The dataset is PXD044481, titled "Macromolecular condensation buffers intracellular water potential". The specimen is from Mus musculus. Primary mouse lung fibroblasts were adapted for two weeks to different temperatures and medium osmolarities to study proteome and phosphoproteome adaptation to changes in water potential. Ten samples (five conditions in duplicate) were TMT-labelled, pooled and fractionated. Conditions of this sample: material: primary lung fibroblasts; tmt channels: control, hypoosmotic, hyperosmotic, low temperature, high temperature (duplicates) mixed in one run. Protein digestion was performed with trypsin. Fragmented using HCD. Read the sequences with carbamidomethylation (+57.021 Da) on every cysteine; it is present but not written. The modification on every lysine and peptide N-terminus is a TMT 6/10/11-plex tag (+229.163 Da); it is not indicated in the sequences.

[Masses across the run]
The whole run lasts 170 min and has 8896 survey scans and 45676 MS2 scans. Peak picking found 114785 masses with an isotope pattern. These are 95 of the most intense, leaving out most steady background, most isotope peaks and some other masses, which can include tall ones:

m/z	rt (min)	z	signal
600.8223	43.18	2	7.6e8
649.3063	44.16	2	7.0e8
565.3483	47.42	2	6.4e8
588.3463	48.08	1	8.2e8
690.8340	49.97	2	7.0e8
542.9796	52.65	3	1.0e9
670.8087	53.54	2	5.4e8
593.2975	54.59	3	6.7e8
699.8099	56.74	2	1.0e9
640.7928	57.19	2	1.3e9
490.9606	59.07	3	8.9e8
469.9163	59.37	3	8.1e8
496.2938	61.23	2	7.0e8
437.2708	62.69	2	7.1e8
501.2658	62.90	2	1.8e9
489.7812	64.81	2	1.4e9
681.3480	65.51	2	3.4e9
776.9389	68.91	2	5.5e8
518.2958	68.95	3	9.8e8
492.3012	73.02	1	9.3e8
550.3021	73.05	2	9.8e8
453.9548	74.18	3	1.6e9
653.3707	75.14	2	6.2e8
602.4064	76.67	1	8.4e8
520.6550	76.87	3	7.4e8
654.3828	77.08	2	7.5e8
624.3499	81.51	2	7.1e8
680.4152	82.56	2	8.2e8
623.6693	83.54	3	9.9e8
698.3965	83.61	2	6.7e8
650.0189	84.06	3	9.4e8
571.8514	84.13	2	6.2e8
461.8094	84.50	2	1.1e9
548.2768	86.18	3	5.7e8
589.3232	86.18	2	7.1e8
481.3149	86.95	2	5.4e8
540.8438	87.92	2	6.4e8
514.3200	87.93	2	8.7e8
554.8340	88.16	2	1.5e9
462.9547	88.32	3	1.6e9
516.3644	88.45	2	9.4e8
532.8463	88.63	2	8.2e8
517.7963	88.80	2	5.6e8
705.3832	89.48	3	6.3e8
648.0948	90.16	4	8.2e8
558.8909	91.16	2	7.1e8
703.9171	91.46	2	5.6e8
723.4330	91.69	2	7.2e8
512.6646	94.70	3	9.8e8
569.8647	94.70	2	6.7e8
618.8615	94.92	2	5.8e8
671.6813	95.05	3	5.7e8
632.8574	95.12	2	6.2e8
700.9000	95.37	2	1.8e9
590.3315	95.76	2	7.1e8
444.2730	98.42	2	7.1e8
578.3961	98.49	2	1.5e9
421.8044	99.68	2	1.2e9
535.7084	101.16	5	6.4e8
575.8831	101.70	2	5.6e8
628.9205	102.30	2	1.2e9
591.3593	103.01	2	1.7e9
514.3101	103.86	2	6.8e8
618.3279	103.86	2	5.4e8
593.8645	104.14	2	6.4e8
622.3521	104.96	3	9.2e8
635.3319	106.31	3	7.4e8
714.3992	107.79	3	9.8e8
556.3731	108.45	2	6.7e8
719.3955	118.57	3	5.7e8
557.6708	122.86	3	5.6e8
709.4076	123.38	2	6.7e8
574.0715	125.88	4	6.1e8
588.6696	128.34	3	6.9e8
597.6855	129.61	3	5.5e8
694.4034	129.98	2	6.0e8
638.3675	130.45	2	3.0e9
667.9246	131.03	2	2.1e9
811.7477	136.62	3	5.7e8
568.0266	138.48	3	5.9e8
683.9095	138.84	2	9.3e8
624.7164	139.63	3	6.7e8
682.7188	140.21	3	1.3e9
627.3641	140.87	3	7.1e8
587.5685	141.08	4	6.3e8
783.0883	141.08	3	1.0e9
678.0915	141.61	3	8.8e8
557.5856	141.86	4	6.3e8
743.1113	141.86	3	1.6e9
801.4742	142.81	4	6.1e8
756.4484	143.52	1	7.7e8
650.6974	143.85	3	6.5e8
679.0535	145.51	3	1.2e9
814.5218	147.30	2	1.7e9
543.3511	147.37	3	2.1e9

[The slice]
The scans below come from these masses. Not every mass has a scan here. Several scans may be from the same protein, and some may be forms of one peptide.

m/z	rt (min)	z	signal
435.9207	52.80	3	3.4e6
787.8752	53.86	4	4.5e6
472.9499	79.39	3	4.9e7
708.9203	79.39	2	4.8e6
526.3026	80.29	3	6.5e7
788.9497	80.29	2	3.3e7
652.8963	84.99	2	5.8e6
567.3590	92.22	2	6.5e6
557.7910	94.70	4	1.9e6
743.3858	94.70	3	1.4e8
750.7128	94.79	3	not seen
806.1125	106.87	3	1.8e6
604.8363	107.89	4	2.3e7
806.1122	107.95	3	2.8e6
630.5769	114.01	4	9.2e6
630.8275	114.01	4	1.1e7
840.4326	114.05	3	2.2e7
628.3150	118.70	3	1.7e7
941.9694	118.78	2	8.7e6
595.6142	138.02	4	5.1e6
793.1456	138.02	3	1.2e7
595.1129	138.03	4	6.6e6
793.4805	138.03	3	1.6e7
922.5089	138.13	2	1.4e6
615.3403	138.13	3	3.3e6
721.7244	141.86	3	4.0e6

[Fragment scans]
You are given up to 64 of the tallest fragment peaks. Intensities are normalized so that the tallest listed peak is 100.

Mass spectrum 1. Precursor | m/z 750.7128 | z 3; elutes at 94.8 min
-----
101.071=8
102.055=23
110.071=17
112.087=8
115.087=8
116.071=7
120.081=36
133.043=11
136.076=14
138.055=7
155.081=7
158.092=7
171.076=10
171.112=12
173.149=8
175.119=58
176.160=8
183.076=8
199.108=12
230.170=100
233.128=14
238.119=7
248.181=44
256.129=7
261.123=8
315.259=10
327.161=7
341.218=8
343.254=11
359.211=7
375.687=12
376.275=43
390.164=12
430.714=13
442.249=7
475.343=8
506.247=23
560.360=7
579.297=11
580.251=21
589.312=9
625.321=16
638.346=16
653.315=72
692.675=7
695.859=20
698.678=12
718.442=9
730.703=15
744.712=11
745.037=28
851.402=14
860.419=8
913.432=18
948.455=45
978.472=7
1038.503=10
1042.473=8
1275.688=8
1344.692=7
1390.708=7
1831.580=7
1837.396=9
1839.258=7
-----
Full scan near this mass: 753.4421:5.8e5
Annotated peaks: 175.119 [y1 +R]; 860.419 [y7]; 430.714 [y7^2]; 343.254 [b1 +I]; 1275.688 [b9]; 1390.708 [b10 +D]; 1038.503 [b16^2]; 158.092 [y1-NH3]; 315.259 [a1]; 744.712 [parent-H2O^3]; 745.037 [parent-NH3^3]; 101.071 [immonium Q]; 102.055 [immonium E]; 112.087 [immonium R-NH3]; 230.170 [intact tag]
Putative peptide: IQVLQQQADDAEERAER, carrying a sodium ion in place of a proton (+21.982 Da) at an undetermined site
Confidence: 0.40
Source protein: Isoform 2 of Tropomyosin alpha-3 chain (Tpm3, P21107-2) (or a close relative), if the peptide is right

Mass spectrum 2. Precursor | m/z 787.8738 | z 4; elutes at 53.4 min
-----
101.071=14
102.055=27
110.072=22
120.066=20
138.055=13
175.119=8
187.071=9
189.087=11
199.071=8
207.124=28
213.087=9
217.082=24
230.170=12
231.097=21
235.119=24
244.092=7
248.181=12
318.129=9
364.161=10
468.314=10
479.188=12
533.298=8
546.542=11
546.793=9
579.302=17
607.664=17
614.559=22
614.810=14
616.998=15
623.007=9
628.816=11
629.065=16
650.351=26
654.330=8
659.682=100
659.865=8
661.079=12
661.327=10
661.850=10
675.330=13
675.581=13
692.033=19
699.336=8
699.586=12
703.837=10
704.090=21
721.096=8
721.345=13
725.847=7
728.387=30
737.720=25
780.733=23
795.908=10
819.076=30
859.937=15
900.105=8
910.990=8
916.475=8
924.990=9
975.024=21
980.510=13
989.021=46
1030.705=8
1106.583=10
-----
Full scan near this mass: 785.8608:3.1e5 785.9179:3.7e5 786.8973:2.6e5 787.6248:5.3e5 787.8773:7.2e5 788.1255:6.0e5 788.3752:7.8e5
Annotated peaks: 120.066 [y1 +T]; 533.298 [b7^2]; 661.850 [b9^2 +QE]; 579.302 [b12^3 +REQ]; 924.990 [b13^2 +L]; 616.998 [b13^3]; 989.021 [b14^2 +Q]; 659.682 [b14^3]; 692.033 [b15^3 +P]; 737.720 [b16^3 +H]; 780.733 [b17^3 +E]; 819.076 [b18^3 +N(+0.98)]; 900.105 [b21^3 +GEG]; 102.055 [y1-H2O]; 231.097 [y2-H2O]; 318.129 [y3-H2O]; 468.314 [b2-NH3]; 795.908 [b11-NH3^2]; 859.937 [b12-NH3^2]; 916.475 [b13-NH3^2]; 980.510 [b14-NH3^2]; 187.071 [internal-GE]; 189.087 [internal-SE-CO]; 199.071 [internal-SE-H2O]; 207.124 [internal-PH-CO]; 217.082 [internal-SE]; 235.119 [internal-PH]; 244.092 [internal-GEG]; 364.161 [internal-PHE]; 479.188 [internal-PHEN(+0.98)]; 101.071 [immonium Q]; 110.072 [immonium H]; 230.170 [intact tag]
Putative peptide: VRPPQEEQEREQLQPHEN(+0.98)GEGNSET as its M+1 isotope
Confidence: 0.55
Next best: VRPPQEEQEREQLQPHENGEGN(+0.98)SET as its M+1 isotope, probability 0.15
Source protein: Integrin alpha-V (Itgav, P43406), if the peptide is right

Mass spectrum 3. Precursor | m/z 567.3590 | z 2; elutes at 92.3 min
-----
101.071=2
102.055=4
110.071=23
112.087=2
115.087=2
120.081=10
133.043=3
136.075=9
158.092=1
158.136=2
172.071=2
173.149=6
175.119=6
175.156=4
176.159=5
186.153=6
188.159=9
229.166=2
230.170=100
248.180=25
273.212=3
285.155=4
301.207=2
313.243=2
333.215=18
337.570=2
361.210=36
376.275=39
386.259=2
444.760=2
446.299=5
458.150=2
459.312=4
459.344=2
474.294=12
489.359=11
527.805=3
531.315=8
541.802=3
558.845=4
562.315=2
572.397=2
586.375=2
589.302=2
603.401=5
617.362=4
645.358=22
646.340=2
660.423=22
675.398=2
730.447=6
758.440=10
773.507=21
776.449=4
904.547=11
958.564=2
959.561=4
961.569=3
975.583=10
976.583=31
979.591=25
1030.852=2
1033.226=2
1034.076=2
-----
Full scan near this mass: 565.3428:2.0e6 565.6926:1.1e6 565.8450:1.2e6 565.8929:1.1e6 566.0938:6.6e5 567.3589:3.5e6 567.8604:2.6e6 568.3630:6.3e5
Annotated peaks: 376.275 [y1 +K]; 489.359 [y2 +L]; 603.401 [y4 +GG]; 660.423 [y5 +G]; 773.507 [y6 +L]; 361.210 [b1 +M]; 474.294 [b2 +L]; 531.315 [b3 +G]; 645.358 [b5 +GG]; 758.440 [b6 +L]; 586.375 [y4-NH3]; 333.215 [a1]; 446.299 [a2]; 617.362 [a5]; 730.447 [a6]; 558.845 [parent-NH3^2]; 172.071 [internal-GGG]; 285.155 [internal-LGGG]; 230.170 [intact tag]
Putative peptide: MLGGGLK
Confidence: 0.65
Next best: MLGGLGK, probability 0.10
Two adjacent residues could be the other way round.

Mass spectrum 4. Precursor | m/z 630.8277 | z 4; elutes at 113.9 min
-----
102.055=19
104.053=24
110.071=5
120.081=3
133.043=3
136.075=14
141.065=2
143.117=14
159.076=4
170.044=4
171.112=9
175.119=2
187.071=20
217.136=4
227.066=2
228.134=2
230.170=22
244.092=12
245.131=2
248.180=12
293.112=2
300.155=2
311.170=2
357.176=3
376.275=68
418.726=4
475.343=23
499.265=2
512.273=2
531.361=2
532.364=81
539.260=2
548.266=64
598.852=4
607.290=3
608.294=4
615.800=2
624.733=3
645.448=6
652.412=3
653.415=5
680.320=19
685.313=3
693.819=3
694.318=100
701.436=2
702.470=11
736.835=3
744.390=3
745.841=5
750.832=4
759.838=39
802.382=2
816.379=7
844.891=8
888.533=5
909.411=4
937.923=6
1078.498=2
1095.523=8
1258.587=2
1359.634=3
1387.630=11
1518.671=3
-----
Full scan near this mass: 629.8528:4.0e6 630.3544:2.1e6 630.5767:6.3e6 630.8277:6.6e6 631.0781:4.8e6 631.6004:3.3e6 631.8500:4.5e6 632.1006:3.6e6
Annotated peaks: 376.275 [y1 +K]; 475.343 [y2 +V]; 532.364 [y3 +G]; 645.448 [y4 +L]; 702.470 [y5 +G]; 888.533 [y7 +GE]; 418.726 [b5^2]; 1095.523 [b8 +SGD]; 548.266 [b8^2]; 1258.587 [b9 +Y]; 1387.630 [b10 +E]; 694.318 [b10^2]; 1518.671 [b11 +M]; 759.838 [b11^2]; 816.379 [b12^2 +L]; 844.891 [b13^2 +G]; 909.411 [b14^2 +E]; 937.923 [b15^2 +G]; 1078.498 [b8-NH3]; 539.260 [b8-H2O^2]; 685.313 [b10-H2O^2]; 750.832 [b11-H2O^2]; 1359.634 [a10]; 141.065 [internal-TG-H2O]; 143.117 [internal-LG-CO]; 159.076 [internal-TG]; 171.112 [internal-LG]; 187.071 [internal-GE]; 217.136 [internal-ML-CO]; 228.134 [internal-GLG]; 244.092 [internal-GEG]; 245.131 [internal-ML]; 293.112 [internal-YE]; 300.155 [internal-LGE]; 357.176 [internal-LGEG]; 102.055 [immonium E]; 104.053 [immonium M]; 136.075 [immonium Y]; 230.170 [intact tag]
Putative peptide: RTGYESGDYEMLGEGLGVK as its M+1 isotope
Confidence: 0.99
Source protein: Dynactin subunit 2 (Dctn2, Q99KJ8)

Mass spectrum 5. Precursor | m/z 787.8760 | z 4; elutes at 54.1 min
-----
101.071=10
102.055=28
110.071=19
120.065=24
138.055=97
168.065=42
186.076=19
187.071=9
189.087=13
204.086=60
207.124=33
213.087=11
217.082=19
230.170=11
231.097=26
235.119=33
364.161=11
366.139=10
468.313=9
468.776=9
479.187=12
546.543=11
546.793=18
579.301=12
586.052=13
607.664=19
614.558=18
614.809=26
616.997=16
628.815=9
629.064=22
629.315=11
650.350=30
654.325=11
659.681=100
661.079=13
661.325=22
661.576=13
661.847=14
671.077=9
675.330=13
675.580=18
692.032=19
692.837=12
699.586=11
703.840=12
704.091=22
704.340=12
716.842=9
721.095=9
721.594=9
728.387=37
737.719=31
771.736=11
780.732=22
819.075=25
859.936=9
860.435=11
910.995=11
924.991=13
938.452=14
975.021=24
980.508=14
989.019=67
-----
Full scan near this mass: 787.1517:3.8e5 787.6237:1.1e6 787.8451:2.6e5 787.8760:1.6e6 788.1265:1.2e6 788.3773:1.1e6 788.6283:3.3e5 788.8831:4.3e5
Annotated peaks: 120.065 [y1 +T]; 468.776 [b6^2]; 661.847 [b9^2 +EQE]; 579.301 [b12^3 +REQ]; 924.991 [b13^2 +L]; 616.997 [b13^3]; 989.019 [b14^2 +Q]; 659.681 [b14^3]; 692.032 [b15^3 +P]; 737.719 [b16^3 +H]; 780.732 [b17^3 +E]; 819.075 [b18^3 +N(+0.98)]; 102.055 [y1-H2O]; 231.097 [y2-H2O]; 468.313 [b2-NH3]; 859.936 [b12-NH3^2]; 980.508 [b14-NH3^2]; 364.161 [internal-PHE]; 479.187 [internal-PHEN(+0.98)]; 101.071 [immonium Q]; 110.071 [immonium H]; 230.170 [intact tag]; 860.435 [b12-NH3^2 13C]
Putative peptide: VRPPQEEQEREQLQPHEN(+0.98)GEGNSET as its M+1 isotope
Confidence: 0.55
Next best: VRPPQEEQEREQLQPHENGEGN(+0.98)SET as its M+1 isotope, probability 0.10
Source protein: Integrin alpha-V (Itgav, P43406), if the peptide is right

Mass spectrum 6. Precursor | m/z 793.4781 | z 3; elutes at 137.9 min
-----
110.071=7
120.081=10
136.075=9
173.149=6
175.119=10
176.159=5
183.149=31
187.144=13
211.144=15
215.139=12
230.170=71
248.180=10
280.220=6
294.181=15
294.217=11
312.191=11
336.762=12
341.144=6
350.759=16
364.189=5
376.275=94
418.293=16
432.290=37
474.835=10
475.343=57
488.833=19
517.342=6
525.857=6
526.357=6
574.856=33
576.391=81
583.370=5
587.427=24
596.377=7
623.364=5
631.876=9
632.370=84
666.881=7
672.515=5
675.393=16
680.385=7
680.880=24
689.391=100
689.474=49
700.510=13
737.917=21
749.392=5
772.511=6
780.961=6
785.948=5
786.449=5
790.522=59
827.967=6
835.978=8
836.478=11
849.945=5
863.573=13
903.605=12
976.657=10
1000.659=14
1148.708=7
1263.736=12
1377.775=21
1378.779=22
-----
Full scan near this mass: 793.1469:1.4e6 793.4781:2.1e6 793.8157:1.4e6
Annotated peaks: 376.275 [y1 +K]; 475.343 [y2 +V]; 576.391 [y3 +T]; 689.474 [y4 +L]; 790.522 [y5 +T]; 903.605 [y6 +L]; 1000.659 [y7 +P]; 587.427 [b1 +K]; 294.217 [b1^2]; 700.510 [b2 +I]; 350.759 [b2^2]; 863.573 [b3 +Y]; 432.290 [b3^2]; 976.657 [b4 +I]; 488.833 [b4^2]; 517.342 [b5^2 +G]; 1148.708 [b6 +D]; 574.856 [b6^2]; 1263.736 [b7 +D]; 632.370 [b7^2]; 1377.775 [b8 +N]; 689.391 [b8^2]; 737.917 [b9^2 +P]; 772.511 [y5-H2O]; 623.364 [b7-H2O^2]; 680.385 [b8-H2O^2]; 680.880 [b8-NH3^2]; 785.948 [b10-NH3^2]; 835.978 [b11-H2O^2]; 836.478 [b11-NH3^2]; 672.515 [a2]; 183.149 [internal-PL-CO]; 187.144 [internal-LT-CO]; 211.144 [internal-PL]; 215.139 [internal-LT]; 294.181 [internal-PLT-H2O]; 312.191 [internal-PLT]; 136.075 [immonium Y]; 230.170 [intact tag]; 786.449 [b10-NH3^2 13C]; 1378.779 [b8 13C]
Putative peptide: KIYIGDDNPLTLTVK as its M+1 isotope
Confidence: 0.99
Source protein: Integrin alpha-V (Itgav, P43406)

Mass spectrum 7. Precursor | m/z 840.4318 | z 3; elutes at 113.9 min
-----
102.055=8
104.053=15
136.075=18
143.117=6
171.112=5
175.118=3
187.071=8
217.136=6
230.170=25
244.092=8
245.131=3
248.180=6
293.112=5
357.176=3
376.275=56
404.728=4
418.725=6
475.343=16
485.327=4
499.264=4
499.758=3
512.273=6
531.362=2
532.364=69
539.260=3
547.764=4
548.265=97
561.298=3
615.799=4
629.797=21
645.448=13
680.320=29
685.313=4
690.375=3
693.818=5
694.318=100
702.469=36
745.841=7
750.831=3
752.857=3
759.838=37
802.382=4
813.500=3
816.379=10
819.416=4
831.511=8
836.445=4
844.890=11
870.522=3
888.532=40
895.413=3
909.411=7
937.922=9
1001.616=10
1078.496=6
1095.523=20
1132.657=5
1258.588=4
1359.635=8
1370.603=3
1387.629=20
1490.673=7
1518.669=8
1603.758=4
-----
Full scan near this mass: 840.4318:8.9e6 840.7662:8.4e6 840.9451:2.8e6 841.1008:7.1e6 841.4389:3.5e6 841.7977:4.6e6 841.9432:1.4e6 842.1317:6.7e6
Annotated peaks: 376.275 [y1 +K]; 475.343 [y2 +V]; 532.364 [y3 +G]; 645.448 [y4 +L]; 702.469 [y5 +G]; 831.511 [y6 +E]; 888.532 [y7 +G]; 1001.616 [y8 +L]; 1132.657 [y9 +M]; 836.445 [b5]; 418.725 [b5^2]; 1095.523 [b8 +SGD]; 548.265 [b8^2]; 1258.588 [b9 +Y]; 629.797 [b9^2]; 1387.629 [b10 +E]; 694.318 [b10^2]; 1518.669 [b11 +M]; 759.838 [b11^2]; 816.379 [b12^2 +L]; 844.890 [b13^2 +G]; 909.411 [b14^2 +E]; 937.922 [b15^2 +G]; 813.500 [y6-H2O]; 870.522 [y7-H2O]; 690.375 [b4-NH3]; 819.416 [b5-NH3]; 1078.496 [b8-NH3]; 539.260 [b8-H2O^2]; 1370.603 [b10-NH3]; 685.313 [b10-H2O^2]; 750.831 [b11-H2O^2]; 1359.635 [a10]; 1490.673 [a11]; 143.117 [internal-LG-CO]; 171.112 [internal-LG]; 187.071 [internal-GE]; 217.136 [internal-ML-CO]; 244.092 [internal-GEG]; 245.131 [internal-ML]; 293.112 [internal-YE]; 357.176 [internal-LGEG]; 102.055 [immonium E]; 104.053 [immonium M]; 136.075 [immonium Y]; 230.170 [intact tag]
Putative peptide: RTGYESGDYEMLGEGLGVK
Confidence: 0.99
Source protein: Dynactin subunit 2 (Dctn2, Q99KJ8)

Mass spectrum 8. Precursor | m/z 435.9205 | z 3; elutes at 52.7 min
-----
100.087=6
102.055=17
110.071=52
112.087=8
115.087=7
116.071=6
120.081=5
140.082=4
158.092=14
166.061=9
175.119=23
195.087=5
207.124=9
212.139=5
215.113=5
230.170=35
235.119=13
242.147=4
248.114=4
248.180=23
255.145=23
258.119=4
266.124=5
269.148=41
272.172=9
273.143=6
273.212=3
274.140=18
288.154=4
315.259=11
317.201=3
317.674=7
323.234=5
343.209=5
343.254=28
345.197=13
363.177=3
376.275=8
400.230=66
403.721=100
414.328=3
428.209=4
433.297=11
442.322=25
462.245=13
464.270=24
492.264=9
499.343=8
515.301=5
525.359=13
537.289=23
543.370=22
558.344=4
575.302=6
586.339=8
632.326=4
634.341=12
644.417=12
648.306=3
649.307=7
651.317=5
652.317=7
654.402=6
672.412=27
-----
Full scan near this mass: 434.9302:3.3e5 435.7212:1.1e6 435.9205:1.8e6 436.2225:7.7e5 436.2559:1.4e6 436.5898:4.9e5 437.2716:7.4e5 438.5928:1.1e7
Annotated peaks: 175.119 [y1 +R]; 272.172 [y2 +P]; 343.209 [y3 +A]; 400.230 [y4 +G]; 537.289 [y5 +H]; 269.148 [y5^2]; 634.341 [y6 +P]; 317.674 [y6^2]; 343.254 [b1 +L]; 442.322 [b2 +V]; 543.370 [b3 +T]; 672.412 [b4 +E]; 158.092 [y1-NH3]; 255.145 [y2-NH3]; 525.359 [b3-H2O]; 654.402 [b4-H2O]; 315.259 [a1]; 414.328 [a2]; 644.417 [a4]; 195.087 [internal-HG]; 207.124 [internal-PH-CO]; 235.119 [internal-PH]; 266.124 [internal-HGA]; 363.177 [internal-PHGA]; 102.055 [immonium E]; 110.071 [immonium H]; 112.087 [immonium R-NH3]; 230.170 [intact tag]
Putative peptide: LVTEPHGAPR
Confidence: 0.99
Source protein: Zinc finger protein ZFPM1 (Zfpm1, O35615)

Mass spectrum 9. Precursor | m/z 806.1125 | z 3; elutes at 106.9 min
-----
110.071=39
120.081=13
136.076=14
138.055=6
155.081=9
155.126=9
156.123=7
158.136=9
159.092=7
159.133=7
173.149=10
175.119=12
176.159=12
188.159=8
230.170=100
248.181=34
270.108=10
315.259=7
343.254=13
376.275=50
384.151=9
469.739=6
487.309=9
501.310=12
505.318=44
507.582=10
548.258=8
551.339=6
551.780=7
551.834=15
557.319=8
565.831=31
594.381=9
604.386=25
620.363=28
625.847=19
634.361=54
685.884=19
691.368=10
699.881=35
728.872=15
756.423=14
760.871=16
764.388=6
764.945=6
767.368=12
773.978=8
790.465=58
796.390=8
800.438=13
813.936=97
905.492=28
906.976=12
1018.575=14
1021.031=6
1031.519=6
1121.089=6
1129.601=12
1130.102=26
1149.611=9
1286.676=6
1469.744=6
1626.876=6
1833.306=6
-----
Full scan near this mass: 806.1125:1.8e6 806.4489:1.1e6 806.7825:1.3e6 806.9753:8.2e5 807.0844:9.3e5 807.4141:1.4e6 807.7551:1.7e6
Annotated peaks: 376.275 [y1 +K]; 505.318 [y2 +E]; 604.386 [y3 +V]; 790.465 [y4 +W]; 905.492 [y5 +D]; 1018.575 [y6 +I]; 1149.611 [y7 +M]; 1286.676 [y8 +H]; 501.310 [b4^2]; 565.831 [b5^2 +E]; 634.361 [b6^2 +H]; 699.881 [b7^2 +M]; 756.423 [b8^2 +I]; 1626.876 [b9 +D]; 813.936 [b9^2]; 906.976 [b10^2 +W]; 1021.031 [b12^2 +VE]; 487.309 [y2-H2O]; 557.319 [b5-NH3^2]; 625.847 [b6-NH3^2]; 691.368 [b7-NH3^2]; 800.438 [parent-NH3^3]; 110.071 [immonium H]; 159.092 [immonium W]; 230.170 [intact tag]
Putative peptide: RKEEEHMIDWVEK
Confidence: 0.99
Source protein: ATP synthase peripheral stalk subunit b, mitochondrial (Atp5pb, Q9CQQ7)

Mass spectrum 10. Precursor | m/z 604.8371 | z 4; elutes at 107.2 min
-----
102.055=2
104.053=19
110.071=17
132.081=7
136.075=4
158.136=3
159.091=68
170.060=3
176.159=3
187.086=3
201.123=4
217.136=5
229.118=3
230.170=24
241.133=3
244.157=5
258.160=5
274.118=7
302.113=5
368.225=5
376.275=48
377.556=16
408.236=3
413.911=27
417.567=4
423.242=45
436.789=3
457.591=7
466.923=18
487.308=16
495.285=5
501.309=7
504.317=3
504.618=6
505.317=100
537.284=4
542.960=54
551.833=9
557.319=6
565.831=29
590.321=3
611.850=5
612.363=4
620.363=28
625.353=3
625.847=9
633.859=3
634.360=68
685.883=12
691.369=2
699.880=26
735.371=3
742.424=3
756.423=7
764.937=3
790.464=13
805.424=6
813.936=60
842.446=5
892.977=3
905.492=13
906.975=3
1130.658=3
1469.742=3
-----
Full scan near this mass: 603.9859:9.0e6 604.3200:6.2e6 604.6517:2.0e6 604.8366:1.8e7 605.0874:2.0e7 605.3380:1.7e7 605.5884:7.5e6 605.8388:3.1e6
The same neutral mass as scan 9, in a different charge state and at about the same time. Recurring here: scan 9's b7^2, b8^2, b9^2, b10^2, y1, y2, y4 and y5.
Annotated peaks: 376.275 [y1 +K]; 505.317 [y2 +E]; 790.464 [y4 +WV]; 905.492 [y5 +D]; 436.789 [b3^2 +RKE]; 501.309 [b4^2 +E]; 1130.658 [b5 +E]; 565.831 [b5^2]; 377.556 [b5^3]; 634.360 [b6^2 +H]; 423.242 [b6^3]; 699.880 [b7^2 +M]; 466.923 [b7^3]; 756.423 [b8^2 +I]; 504.618 [b8^3]; 813.936 [b9^2 +D]; 542.960 [b9^3]; 906.975 [b10^2 +W]; 487.308 [y2-H2O]; 244.157 [y2-H2O^2]; 557.319 [b5-NH3^2]; 625.353 [b6-H2O^2]; 625.847 [b6-NH3^2]; 691.369 [b7-NH3^2]; 805.424 [b9-NH3^2]; 201.123 [internal-ID-CO]; 229.118 [internal-ID]; 274.118 [internal-DW-CO]; 302.113 [internal-DW]; 102.055 [immonium E]; 104.053 [immonium M]; 110.071 [immonium H]; 159.091 [immonium W]; 230.170 [intact tag]
Putative peptide: RKEEEHMIDWVEK
Confidence: 0.99
Source protein: ATP synthase peripheral stalk subunit b, mitochondrial (Atp5pb, Q9CQQ7)

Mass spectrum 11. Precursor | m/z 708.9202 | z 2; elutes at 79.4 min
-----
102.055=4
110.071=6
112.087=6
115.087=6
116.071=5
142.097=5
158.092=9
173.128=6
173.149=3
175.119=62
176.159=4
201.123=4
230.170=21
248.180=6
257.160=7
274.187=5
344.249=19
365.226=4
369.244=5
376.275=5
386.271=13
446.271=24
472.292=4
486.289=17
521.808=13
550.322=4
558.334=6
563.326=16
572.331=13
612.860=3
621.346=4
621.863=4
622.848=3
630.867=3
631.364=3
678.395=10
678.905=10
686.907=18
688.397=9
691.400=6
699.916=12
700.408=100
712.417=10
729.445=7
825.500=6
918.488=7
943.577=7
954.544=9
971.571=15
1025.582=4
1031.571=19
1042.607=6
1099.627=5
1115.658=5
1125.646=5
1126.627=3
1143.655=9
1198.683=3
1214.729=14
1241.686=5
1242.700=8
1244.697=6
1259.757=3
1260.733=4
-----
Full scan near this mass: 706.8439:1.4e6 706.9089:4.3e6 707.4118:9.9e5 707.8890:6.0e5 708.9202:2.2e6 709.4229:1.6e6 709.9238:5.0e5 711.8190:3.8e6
Annotated peaks: 175.119 [y1 +R]; 274.187 [y2 +V]; 446.271 [y4 +AT]; 688.397 [y6 +LE]; 918.488 [y8 +TE]; 1031.571 [y9 +L]; 386.271 [b1 +R]; 729.445 [b4 +LTE]; 971.571 [b6 +LE]; 486.289 [b6^2]; 1042.607 [b7 +A]; 521.808 [b7^2]; 1143.655 [b8 +T]; 572.331 [b8^2]; 621.863 [b9^2 +V]; 158.092 [y1-NH3]; 257.160 [y2-NH3]; 712.417 [b4-NH3]; 825.500 [b5-NH3]; 954.544 [b6-NH3]; 1025.582 [b7-NH3]; 1125.646 [b8-H2O]; 1126.627 [b8-NH3]; 563.326 [b8-H2O^2]; 612.860 [b9-H2O^2]; 943.577 [a6]; 1115.658 [a8]; 699.916 [parent-H2O^2]; 700.408 [parent-NH3^2]; 173.128 [internal-TV-CO]; 201.123 [internal-TV]; 102.055 [immonium E]; 112.087 [immonium R-NH3]; 230.170 [intact tag]
Putative peptide: RLTELEATVR
Confidence: 0.99
Source protein: Dynactin subunit 2 (Dctn2, Q99KJ8)

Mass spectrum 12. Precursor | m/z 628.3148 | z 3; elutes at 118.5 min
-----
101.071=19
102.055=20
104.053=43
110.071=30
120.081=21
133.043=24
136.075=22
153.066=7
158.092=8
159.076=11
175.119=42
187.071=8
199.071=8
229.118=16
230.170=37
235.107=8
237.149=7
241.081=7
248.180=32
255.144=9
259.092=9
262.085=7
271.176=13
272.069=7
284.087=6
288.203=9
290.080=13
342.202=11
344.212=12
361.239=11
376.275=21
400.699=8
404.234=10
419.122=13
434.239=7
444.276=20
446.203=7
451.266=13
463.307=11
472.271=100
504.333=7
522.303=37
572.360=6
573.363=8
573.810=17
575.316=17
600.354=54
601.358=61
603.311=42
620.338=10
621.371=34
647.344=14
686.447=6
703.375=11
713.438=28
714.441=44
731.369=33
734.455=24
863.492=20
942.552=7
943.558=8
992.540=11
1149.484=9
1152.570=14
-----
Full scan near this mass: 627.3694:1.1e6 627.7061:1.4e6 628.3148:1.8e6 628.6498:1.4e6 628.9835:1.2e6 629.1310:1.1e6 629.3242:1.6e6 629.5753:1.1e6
Annotated peaks: 175.119 [y1 +R]; 288.203 [y2 +L]; 451.266 [y3 +Y]; 522.303 [y4 +A]; 621.371 [y5 +V]; 734.455 [y6 +L]; 863.492 [y7 +E]; 992.540 [y8 +E]; 1152.570 [y9 +C]; 344.212 [b2 +GG]; 472.271 [b3 +Q]; 603.311 [b4 +M]; 731.369 [b5 +Q]; 1149.484 [b8 +CEE]; 158.092 [y1-NH3]; 271.176 [y2-NH3]; 434.239 [y3-NH3]; 444.276 [a3]; 575.316 [a4]; 703.375 [a5]; 235.107 [internal-AY]; 241.081 [internal-EE-H2O]; 259.092 [internal-EE]; 262.085 [internal-CE-CO]; 272.069 [internal-CE-H2O]; 290.080 [internal-CE]; 342.202 [internal-ELV]; 419.122 [internal-CEE]; 101.071 [immonium Q]; 102.055 [immonium E]; 104.053 [immonium M]; 133.043 [immonium C(cam)]; 136.075 [immonium Y]; 230.170 [intact tag]
Putative peptide: GGQMQCEELVAYLR
Confidence: 0.99
Source protein: Integrin alpha-V (Itgav, P43406)

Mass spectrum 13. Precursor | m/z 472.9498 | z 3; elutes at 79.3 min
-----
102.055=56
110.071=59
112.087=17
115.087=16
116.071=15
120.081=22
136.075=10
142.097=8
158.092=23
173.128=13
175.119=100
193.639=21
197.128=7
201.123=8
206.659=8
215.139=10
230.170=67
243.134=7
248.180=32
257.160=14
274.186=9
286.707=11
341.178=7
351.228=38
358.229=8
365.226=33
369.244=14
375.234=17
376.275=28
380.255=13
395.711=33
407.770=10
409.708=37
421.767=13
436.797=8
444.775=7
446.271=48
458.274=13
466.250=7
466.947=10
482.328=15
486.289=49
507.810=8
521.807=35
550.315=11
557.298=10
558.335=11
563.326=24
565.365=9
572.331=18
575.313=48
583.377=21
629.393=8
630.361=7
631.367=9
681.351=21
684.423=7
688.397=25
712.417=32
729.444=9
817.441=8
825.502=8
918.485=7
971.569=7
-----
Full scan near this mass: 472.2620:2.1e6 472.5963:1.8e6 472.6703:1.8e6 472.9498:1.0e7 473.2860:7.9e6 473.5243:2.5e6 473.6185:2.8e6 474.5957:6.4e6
Same neutral mass as scan 11, at another charge and at about the same time. The peaks in common include that scan's b6^2, b7^2, b8^2, y1, y2, y4, y6 and y8.
Annotated peaks: 175.119 [y1 +R]; 274.186 [y2 +V]; 375.234 [y3 +T]; 446.271 [y4 +A]; 575.313 [y5 +E]; 688.397 [y6 +L]; 817.441 [y7 +E]; 918.485 [y8 +T]; 193.639 [b1^2 +R]; 729.444 [b4 +LTE]; 365.226 [b4^2]; 421.767 [b5^2 +L]; 971.569 [b6 +E]; 486.289 [b6^2]; 521.807 [b7^2 +A]; 572.331 [b8^2 +T]; 158.092 [y1-NH3]; 257.160 [y2-NH3]; 557.298 [y5-H2O]; 482.328 [b2-NH3]; 583.377 [b3-NH3]; 712.417 [b4-NH3]; 825.502 [b5-NH3]; 563.326 [b8-H2O^2]; 466.947 [parent-H2O^3]; 173.128 [internal-TV-CO]; 197.128 [internal-LT-H2O]; 201.123 [internal-TV]; 215.139 [internal-LT]; 243.134 [internal-EL]; 102.055 [immonium E]; 112.087 [immonium R-NH3]; 230.170 [intact tag]
Putative peptide: RLTELEATVR
Confidence: 0.99
Source protein: Dynactin subunit 2 (Dctn2, Q99KJ8)

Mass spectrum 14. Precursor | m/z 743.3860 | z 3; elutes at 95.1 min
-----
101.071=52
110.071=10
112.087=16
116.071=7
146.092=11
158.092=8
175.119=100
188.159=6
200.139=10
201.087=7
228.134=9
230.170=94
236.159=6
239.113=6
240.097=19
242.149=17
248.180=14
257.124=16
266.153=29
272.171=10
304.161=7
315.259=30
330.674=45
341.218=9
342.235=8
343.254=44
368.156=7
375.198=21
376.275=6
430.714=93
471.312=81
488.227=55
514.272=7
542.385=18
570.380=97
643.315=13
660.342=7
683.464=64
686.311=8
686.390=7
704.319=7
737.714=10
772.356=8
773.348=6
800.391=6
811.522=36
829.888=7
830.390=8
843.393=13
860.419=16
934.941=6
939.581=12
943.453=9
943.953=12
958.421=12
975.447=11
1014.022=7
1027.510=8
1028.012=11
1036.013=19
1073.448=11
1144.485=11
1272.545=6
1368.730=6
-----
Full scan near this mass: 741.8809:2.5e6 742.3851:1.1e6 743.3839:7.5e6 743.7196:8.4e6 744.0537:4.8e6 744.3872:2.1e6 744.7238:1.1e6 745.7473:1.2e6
Annotated peaks: 175.119 [y1 +R]; 304.161 [y2 +E]; 375.198 [y3 +A]; 266.153 [y4^2 +R]; 660.342 [y5 +E]; 330.674 [y5^2]; 860.419 [y7 +AE]; 430.714 [y7^2]; 975.447 [y8 +D]; 488.227 [y8^2]; 773.348 [y13^2]; 829.888 [y14^2 +L]; 943.453 [y16^2 +QV]; 343.254 [b1 +I]; 471.312 [b2 +Q]; 570.380 [b3 +V]; 683.464 [b4 +L]; 811.522 [b5 +Q]; 939.581 [b6 +Q]; 1368.730 [b10]; 1027.510 [b16^2]; 158.092 [y1-NH3]; 514.272 [y4-NH3]; 643.315 [y5-NH3]; 772.356 [y6-NH3]; 843.393 [y7-NH3]; 958.421 [y8-NH3]; 1073.448 [y9-NH3]; 1144.485 [y10-NH3]; 1272.545 [y11-NH3]; 934.941 [y16-NH3^2]; 315.259 [a1]; 542.385 [a3]; 737.714 [parent-NH3^3]; 200.139 [internal-QV-CO]; 201.087 [internal-AE]; 228.134 [internal-QV]; 242.149 [internal-LQ]; 257.124 [internal-QQ]; 341.218 [internal-QVL]; 101.071 [immonium Q]; 112.087 [immonium R-NH3]; 230.170 [intact tag]; 830.390 [y14^2 13C]; 943.953 [y16^2 13C]; 1028.012 [b16^2 13C]
Putative peptide: IQVLQQQADDAEERAER
Confidence: 0.99
Source protein: Isoform 2 of Tropomyosin alpha-3 chain (Tpm3, P21107-2) (or a close relative)

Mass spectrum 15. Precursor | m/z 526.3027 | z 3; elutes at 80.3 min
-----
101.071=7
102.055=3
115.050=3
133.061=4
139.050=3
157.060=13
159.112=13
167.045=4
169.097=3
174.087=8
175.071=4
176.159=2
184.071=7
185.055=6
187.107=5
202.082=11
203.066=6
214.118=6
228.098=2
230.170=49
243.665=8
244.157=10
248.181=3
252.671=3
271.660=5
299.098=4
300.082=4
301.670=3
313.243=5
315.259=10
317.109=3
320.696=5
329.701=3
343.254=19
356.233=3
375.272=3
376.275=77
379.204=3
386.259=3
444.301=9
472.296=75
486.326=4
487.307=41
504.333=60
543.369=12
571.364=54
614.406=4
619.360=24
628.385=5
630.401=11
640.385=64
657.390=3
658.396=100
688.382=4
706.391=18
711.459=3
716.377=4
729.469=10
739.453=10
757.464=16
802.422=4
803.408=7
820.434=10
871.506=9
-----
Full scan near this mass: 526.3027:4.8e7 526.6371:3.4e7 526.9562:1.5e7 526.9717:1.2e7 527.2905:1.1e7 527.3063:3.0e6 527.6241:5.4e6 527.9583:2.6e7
Annotated peaks: 376.275 [y1 +K]; 504.333 [y2 +Q]; 252.671 [y2^2]; 619.360 [y3 +D]; 706.391 [y4 +S]; 820.434 [y5 +N]; 343.254 [b1 +L]; 472.296 [b2 +E]; 571.364 [b3 +V]; 658.396 [b4 +S]; 757.464 [b5 +V]; 871.506 [b6 +N]; 486.326 [y2-H2O]; 487.307 [y2-NH3]; 244.157 [y2-NH3^2]; 301.670 [y3-NH3^2]; 688.382 [y4-H2O]; 802.422 [y5-H2O]; 803.408 [y5-NH3]; 640.385 [b4-H2O]; 739.453 [b5-H2O]; 315.259 [a1]; 444.301 [a2]; 543.369 [a3]; 630.401 [a4]; 729.469 [a5]; 159.112 [internal-VS-CO]; 169.097 [internal-VS-H2O]; 174.087 [internal-NS-CO]; 175.071 [internal-SD-CO]; 184.071 [internal-NS-H2O]; 185.055 [internal-SD-H2O]; 187.107 [internal-VS]; 202.082 [internal-NS]; 203.066 [internal-SD]; 214.118 [internal-VN]; 299.098 [internal-NSD-H2O]; 317.109 [internal-NSD]; 101.071 [immonium Q]; 102.055 [immonium E]; 230.170 [intact tag]
Putative peptide: LEVSVNSDQK
Confidence: 0.99
Source protein: Integrin alpha-V (Itgav, P43406)

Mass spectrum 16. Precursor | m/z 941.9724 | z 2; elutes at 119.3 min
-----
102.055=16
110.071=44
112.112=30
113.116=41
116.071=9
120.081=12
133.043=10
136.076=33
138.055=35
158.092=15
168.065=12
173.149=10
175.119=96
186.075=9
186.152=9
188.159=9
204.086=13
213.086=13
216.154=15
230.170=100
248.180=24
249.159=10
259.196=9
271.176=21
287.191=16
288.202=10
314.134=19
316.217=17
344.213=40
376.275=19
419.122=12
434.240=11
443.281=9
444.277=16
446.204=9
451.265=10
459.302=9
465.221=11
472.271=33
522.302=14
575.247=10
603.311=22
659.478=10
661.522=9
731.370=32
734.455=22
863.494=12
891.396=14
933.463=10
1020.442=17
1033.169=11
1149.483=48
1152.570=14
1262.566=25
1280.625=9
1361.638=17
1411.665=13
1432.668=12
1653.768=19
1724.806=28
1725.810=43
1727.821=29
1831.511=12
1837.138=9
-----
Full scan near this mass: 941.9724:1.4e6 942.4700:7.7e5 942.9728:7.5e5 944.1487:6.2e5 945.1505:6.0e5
The same neutral mass as scan 12, in a different charge state. The peaks in common include that scan's b8, y1, y2, y3, y4, y6, y7 and y9.
Annotated peaks: 175.119 [y1 +R]; 288.202 [y2 +L]; 451.265 [y3 +Y]; 522.302 [y4 +A]; 734.455 [y6 +LV]; 863.494 [y7 +E]; 1152.570 [y9 +CE]; 1280.625 [y10 +Q]; 1411.665 [y11 +M]; 287.191 [b1 +G]; 344.213 [b2 +G]; 472.271 [b3 +Q]; 603.311 [b4 +M]; 731.370 [b5 +Q]; 891.396 [b6 +C]; 1020.442 [b7 +E]; 1149.483 [b8 +E]; 1262.566 [b9 +L]; 1361.638 [b10 +V]; 1432.668 [b11 +A]; 158.092 [y1-NH3]; 271.176 [y2-NH3]; 434.240 [y3-NH3]; 259.196 [a1]; 316.217 [a2]; 444.277 [a3]; 933.463 [parent-NH3^2]; 419.122 [internal-CEE]; 102.055 [immonium E]; 133.043 [immonium C(cam)]; 136.076 [immonium Y]; 230.170 [intact tag]
Putative peptide: GGQMQCEELVAYLR
Confidence: 0.99
Source protein: Integrin alpha-V (Itgav, P43406)

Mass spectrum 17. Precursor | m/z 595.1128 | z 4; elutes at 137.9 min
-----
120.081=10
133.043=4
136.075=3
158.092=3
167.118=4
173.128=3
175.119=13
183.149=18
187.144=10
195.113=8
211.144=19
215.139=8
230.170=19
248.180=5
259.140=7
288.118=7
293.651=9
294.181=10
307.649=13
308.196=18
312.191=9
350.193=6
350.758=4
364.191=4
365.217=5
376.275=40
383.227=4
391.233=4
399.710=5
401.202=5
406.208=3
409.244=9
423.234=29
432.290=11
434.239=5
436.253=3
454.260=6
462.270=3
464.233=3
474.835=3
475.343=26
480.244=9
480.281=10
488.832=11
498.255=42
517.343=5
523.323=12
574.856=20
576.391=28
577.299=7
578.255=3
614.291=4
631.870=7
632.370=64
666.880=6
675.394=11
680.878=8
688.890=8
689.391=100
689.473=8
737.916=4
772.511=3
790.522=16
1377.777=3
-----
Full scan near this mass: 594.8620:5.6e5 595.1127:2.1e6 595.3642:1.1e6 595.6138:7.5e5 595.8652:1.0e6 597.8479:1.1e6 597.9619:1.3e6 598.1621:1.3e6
Annotated peaks: 376.275 [y1 +K]; 475.343 [y2 +V]; 576.391 [y3 +T]; 689.473 [y4 +L]; 790.522 [y5 +T]; 350.758 [b2^2 +KI]; 432.290 [b3^2 +Y]; 488.832 [b4^2 +I]; 517.343 [b5^2 +G]; 574.856 [b6^2 +D]; 632.370 [b7^2 +D]; 1377.777 [b8 +N]; 689.391 [b8^2]; 737.916 [b9^2 +P]; 772.511 [y5-H2O]; 680.878 [b8-NH3^2]; 183.149 [internal-PL-CO]; 187.144 [internal-LT-CO]; 211.144 [internal-PL]; 215.139 [internal-LT]; 294.181 [internal-PLT-H2O]; 312.191 [internal-PLT]; 136.075 [immonium Y]; 230.170 [intact tag]
Putative peptide: KIYIGDDNPLTLTVK
Confidence: 0.99
Source protein: Integrin alpha-V (Itgav, P43406)

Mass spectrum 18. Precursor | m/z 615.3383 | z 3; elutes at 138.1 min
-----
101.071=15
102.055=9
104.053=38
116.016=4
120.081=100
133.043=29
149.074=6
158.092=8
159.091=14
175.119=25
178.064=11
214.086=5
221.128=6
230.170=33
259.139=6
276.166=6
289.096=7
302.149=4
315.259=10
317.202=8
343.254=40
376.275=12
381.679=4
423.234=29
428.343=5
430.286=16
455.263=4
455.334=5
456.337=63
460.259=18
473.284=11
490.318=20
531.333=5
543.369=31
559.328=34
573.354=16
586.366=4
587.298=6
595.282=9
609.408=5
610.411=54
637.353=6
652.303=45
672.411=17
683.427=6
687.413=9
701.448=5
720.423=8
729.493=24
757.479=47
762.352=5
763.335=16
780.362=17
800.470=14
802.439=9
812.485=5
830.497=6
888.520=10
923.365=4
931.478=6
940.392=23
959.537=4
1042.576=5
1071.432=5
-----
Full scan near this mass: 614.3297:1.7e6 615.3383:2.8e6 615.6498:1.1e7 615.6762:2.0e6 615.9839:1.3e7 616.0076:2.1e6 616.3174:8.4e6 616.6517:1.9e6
Annotated peaks: 376.275 [y1 +K]; 490.318 [y2 +N]; 637.353 [y3 +M(+15.99)]; 317.202 [b1 +S]; 430.286 [b2 +L]; 543.369 [b3 +L]; 830.497 [b5 +WT]; 959.537 [b6 +E]; 573.354 [y3-CH4SO]; 720.423 [y4-CH4SO]; 812.485 [b5-H2O]; 1042.576 [b7-H2O]; 102.055 [immonium E]; 104.053 [immonium M]; 120.081 [immonium F]; 159.091 [immonium W]; 230.170 [intact tag]
Putative peptide: SLLWTETFM(+15.99)NK
Confidence: 0.99
Source protein: Integrin alpha-V (Itgav, P43406)

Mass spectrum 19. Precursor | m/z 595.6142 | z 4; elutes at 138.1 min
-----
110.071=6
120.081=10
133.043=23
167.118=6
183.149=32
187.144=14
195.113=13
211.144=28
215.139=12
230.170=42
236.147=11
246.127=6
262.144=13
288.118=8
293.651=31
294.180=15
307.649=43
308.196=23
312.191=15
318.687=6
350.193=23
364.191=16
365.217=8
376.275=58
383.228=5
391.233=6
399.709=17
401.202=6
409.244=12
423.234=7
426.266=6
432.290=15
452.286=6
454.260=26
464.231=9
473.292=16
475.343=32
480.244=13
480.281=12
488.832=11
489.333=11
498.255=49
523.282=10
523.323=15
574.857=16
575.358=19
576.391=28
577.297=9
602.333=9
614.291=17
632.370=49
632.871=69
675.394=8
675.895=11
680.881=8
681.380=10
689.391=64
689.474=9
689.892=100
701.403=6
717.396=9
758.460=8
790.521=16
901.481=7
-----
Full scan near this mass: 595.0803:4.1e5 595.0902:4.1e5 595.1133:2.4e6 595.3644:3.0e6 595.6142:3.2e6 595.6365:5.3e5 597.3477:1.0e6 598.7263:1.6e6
Annotated peaks: 376.275 [y1 +K]; 475.343 [y2 +V]; 576.391 [y3 +T]; 689.474 [y4 +L]; 790.521 [y5 +T]; 432.290 [b3^2 +KIY]; 488.832 [b4^2 +I]; 574.857 [b6^2 +GD]; 632.370 [b7^2 +D]; 689.391 [b8^2 +N]; 680.881 [b8-NH3^2]; 294.180 [internal-PLT-H2O]; 312.191 [internal-PLT]; 230.170 [intact tag]; 489.333 [b4^2 13C]; 575.358 [b6^2 13C]; 632.871 [b7^2 13C]; 681.380 [b8-NH3^2 13C]; 689.892 [b8^2 13C]
Putative peptide: KIYIGDDNPLTLTVK as its M+2 isotope
Confidence: 0.99
Source protein: Integrin alpha-V (Itgav, P43406)

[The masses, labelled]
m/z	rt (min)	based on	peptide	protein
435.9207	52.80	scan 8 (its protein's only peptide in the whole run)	LVTEPHGAPR	Zfpm1 (rests on one peptide)
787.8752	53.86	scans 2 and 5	VRPPQEEQEREQLQPHEN(+0.98)GEGNSET as its M+1 isotope (uncertain)	Itgav, if the peptide is right
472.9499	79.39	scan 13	RLTELEATVR	Dctn2
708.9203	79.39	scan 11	RLTELEATVR	Dctn2
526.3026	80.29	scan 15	LEVSVNSDQK	Itgav
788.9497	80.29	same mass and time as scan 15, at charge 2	LEVSVNSDQK	Itgav
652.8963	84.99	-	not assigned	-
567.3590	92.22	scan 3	MLGGGLK (uncertain)	-
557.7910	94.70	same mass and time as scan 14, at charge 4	IQVLQQQADDAEERAER	Tpm3 (or a close relative)
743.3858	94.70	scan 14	IQVLQQQADDAEERAER	Tpm3 (or a close relative)
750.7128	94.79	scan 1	IQVLQQQADDAEERAER, carrying a sodium ion in place of a proton (+21.982 Da) at an undetermined site (only a guess)	Tpm3 (or a close relative), if the peptide is right
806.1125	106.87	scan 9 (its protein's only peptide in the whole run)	RKEEEHMIDWVEK	Atp5pb (rests on one peptide)
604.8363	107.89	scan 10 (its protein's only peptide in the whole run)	RKEEEHMIDWVEK	Atp5pb (rests on one peptide)
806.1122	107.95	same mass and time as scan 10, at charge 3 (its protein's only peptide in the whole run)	RKEEEHMIDWVEK	Atp5pb (rests on one peptide)
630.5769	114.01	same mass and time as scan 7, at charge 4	RTGYESGDYEMLGEGLGVK	Dctn2
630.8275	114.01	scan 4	RTGYESGDYEMLGEGLGVK as its M+1 isotope	Dctn2
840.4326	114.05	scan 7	RTGYESGDYEMLGEGLGVK	Dctn2
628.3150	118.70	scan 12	GGQMQCEELVAYLR	Itgav
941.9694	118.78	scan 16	GGQMQCEELVAYLR	Itgav
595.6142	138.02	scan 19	KIYIGDDNPLTLTVK as its M+2 isotope	Itgav
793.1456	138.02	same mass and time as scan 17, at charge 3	KIYIGDDNPLTLTVK	Itgav
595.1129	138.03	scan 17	KIYIGDDNPLTLTVK	Itgav
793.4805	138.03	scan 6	KIYIGDDNPLTLTVK as its M+1 isotope	Itgav
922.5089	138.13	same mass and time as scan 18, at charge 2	SLLWTETFM(+15.99)NK	Itgav
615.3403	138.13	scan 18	SLLWTETFM(+15.99)NK	Itgav
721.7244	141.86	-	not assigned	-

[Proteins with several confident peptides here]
- Scans 4, 7, 11 and 13: 2 peptides of Dynactin subunit 2 (Dctn2, Q99KJ8). These scans cover residues 78-96 and 231-240 of its 402 residues.
- Scans 6, 12, 15, 16, 17, 18 and 19: 4 peptides of Integrin alpha-V (Itgav, P43406). These scans cover residues 560-573, 636-660 and 927-937 of its 1044 residues. Scans 2 and 5 may belong here too.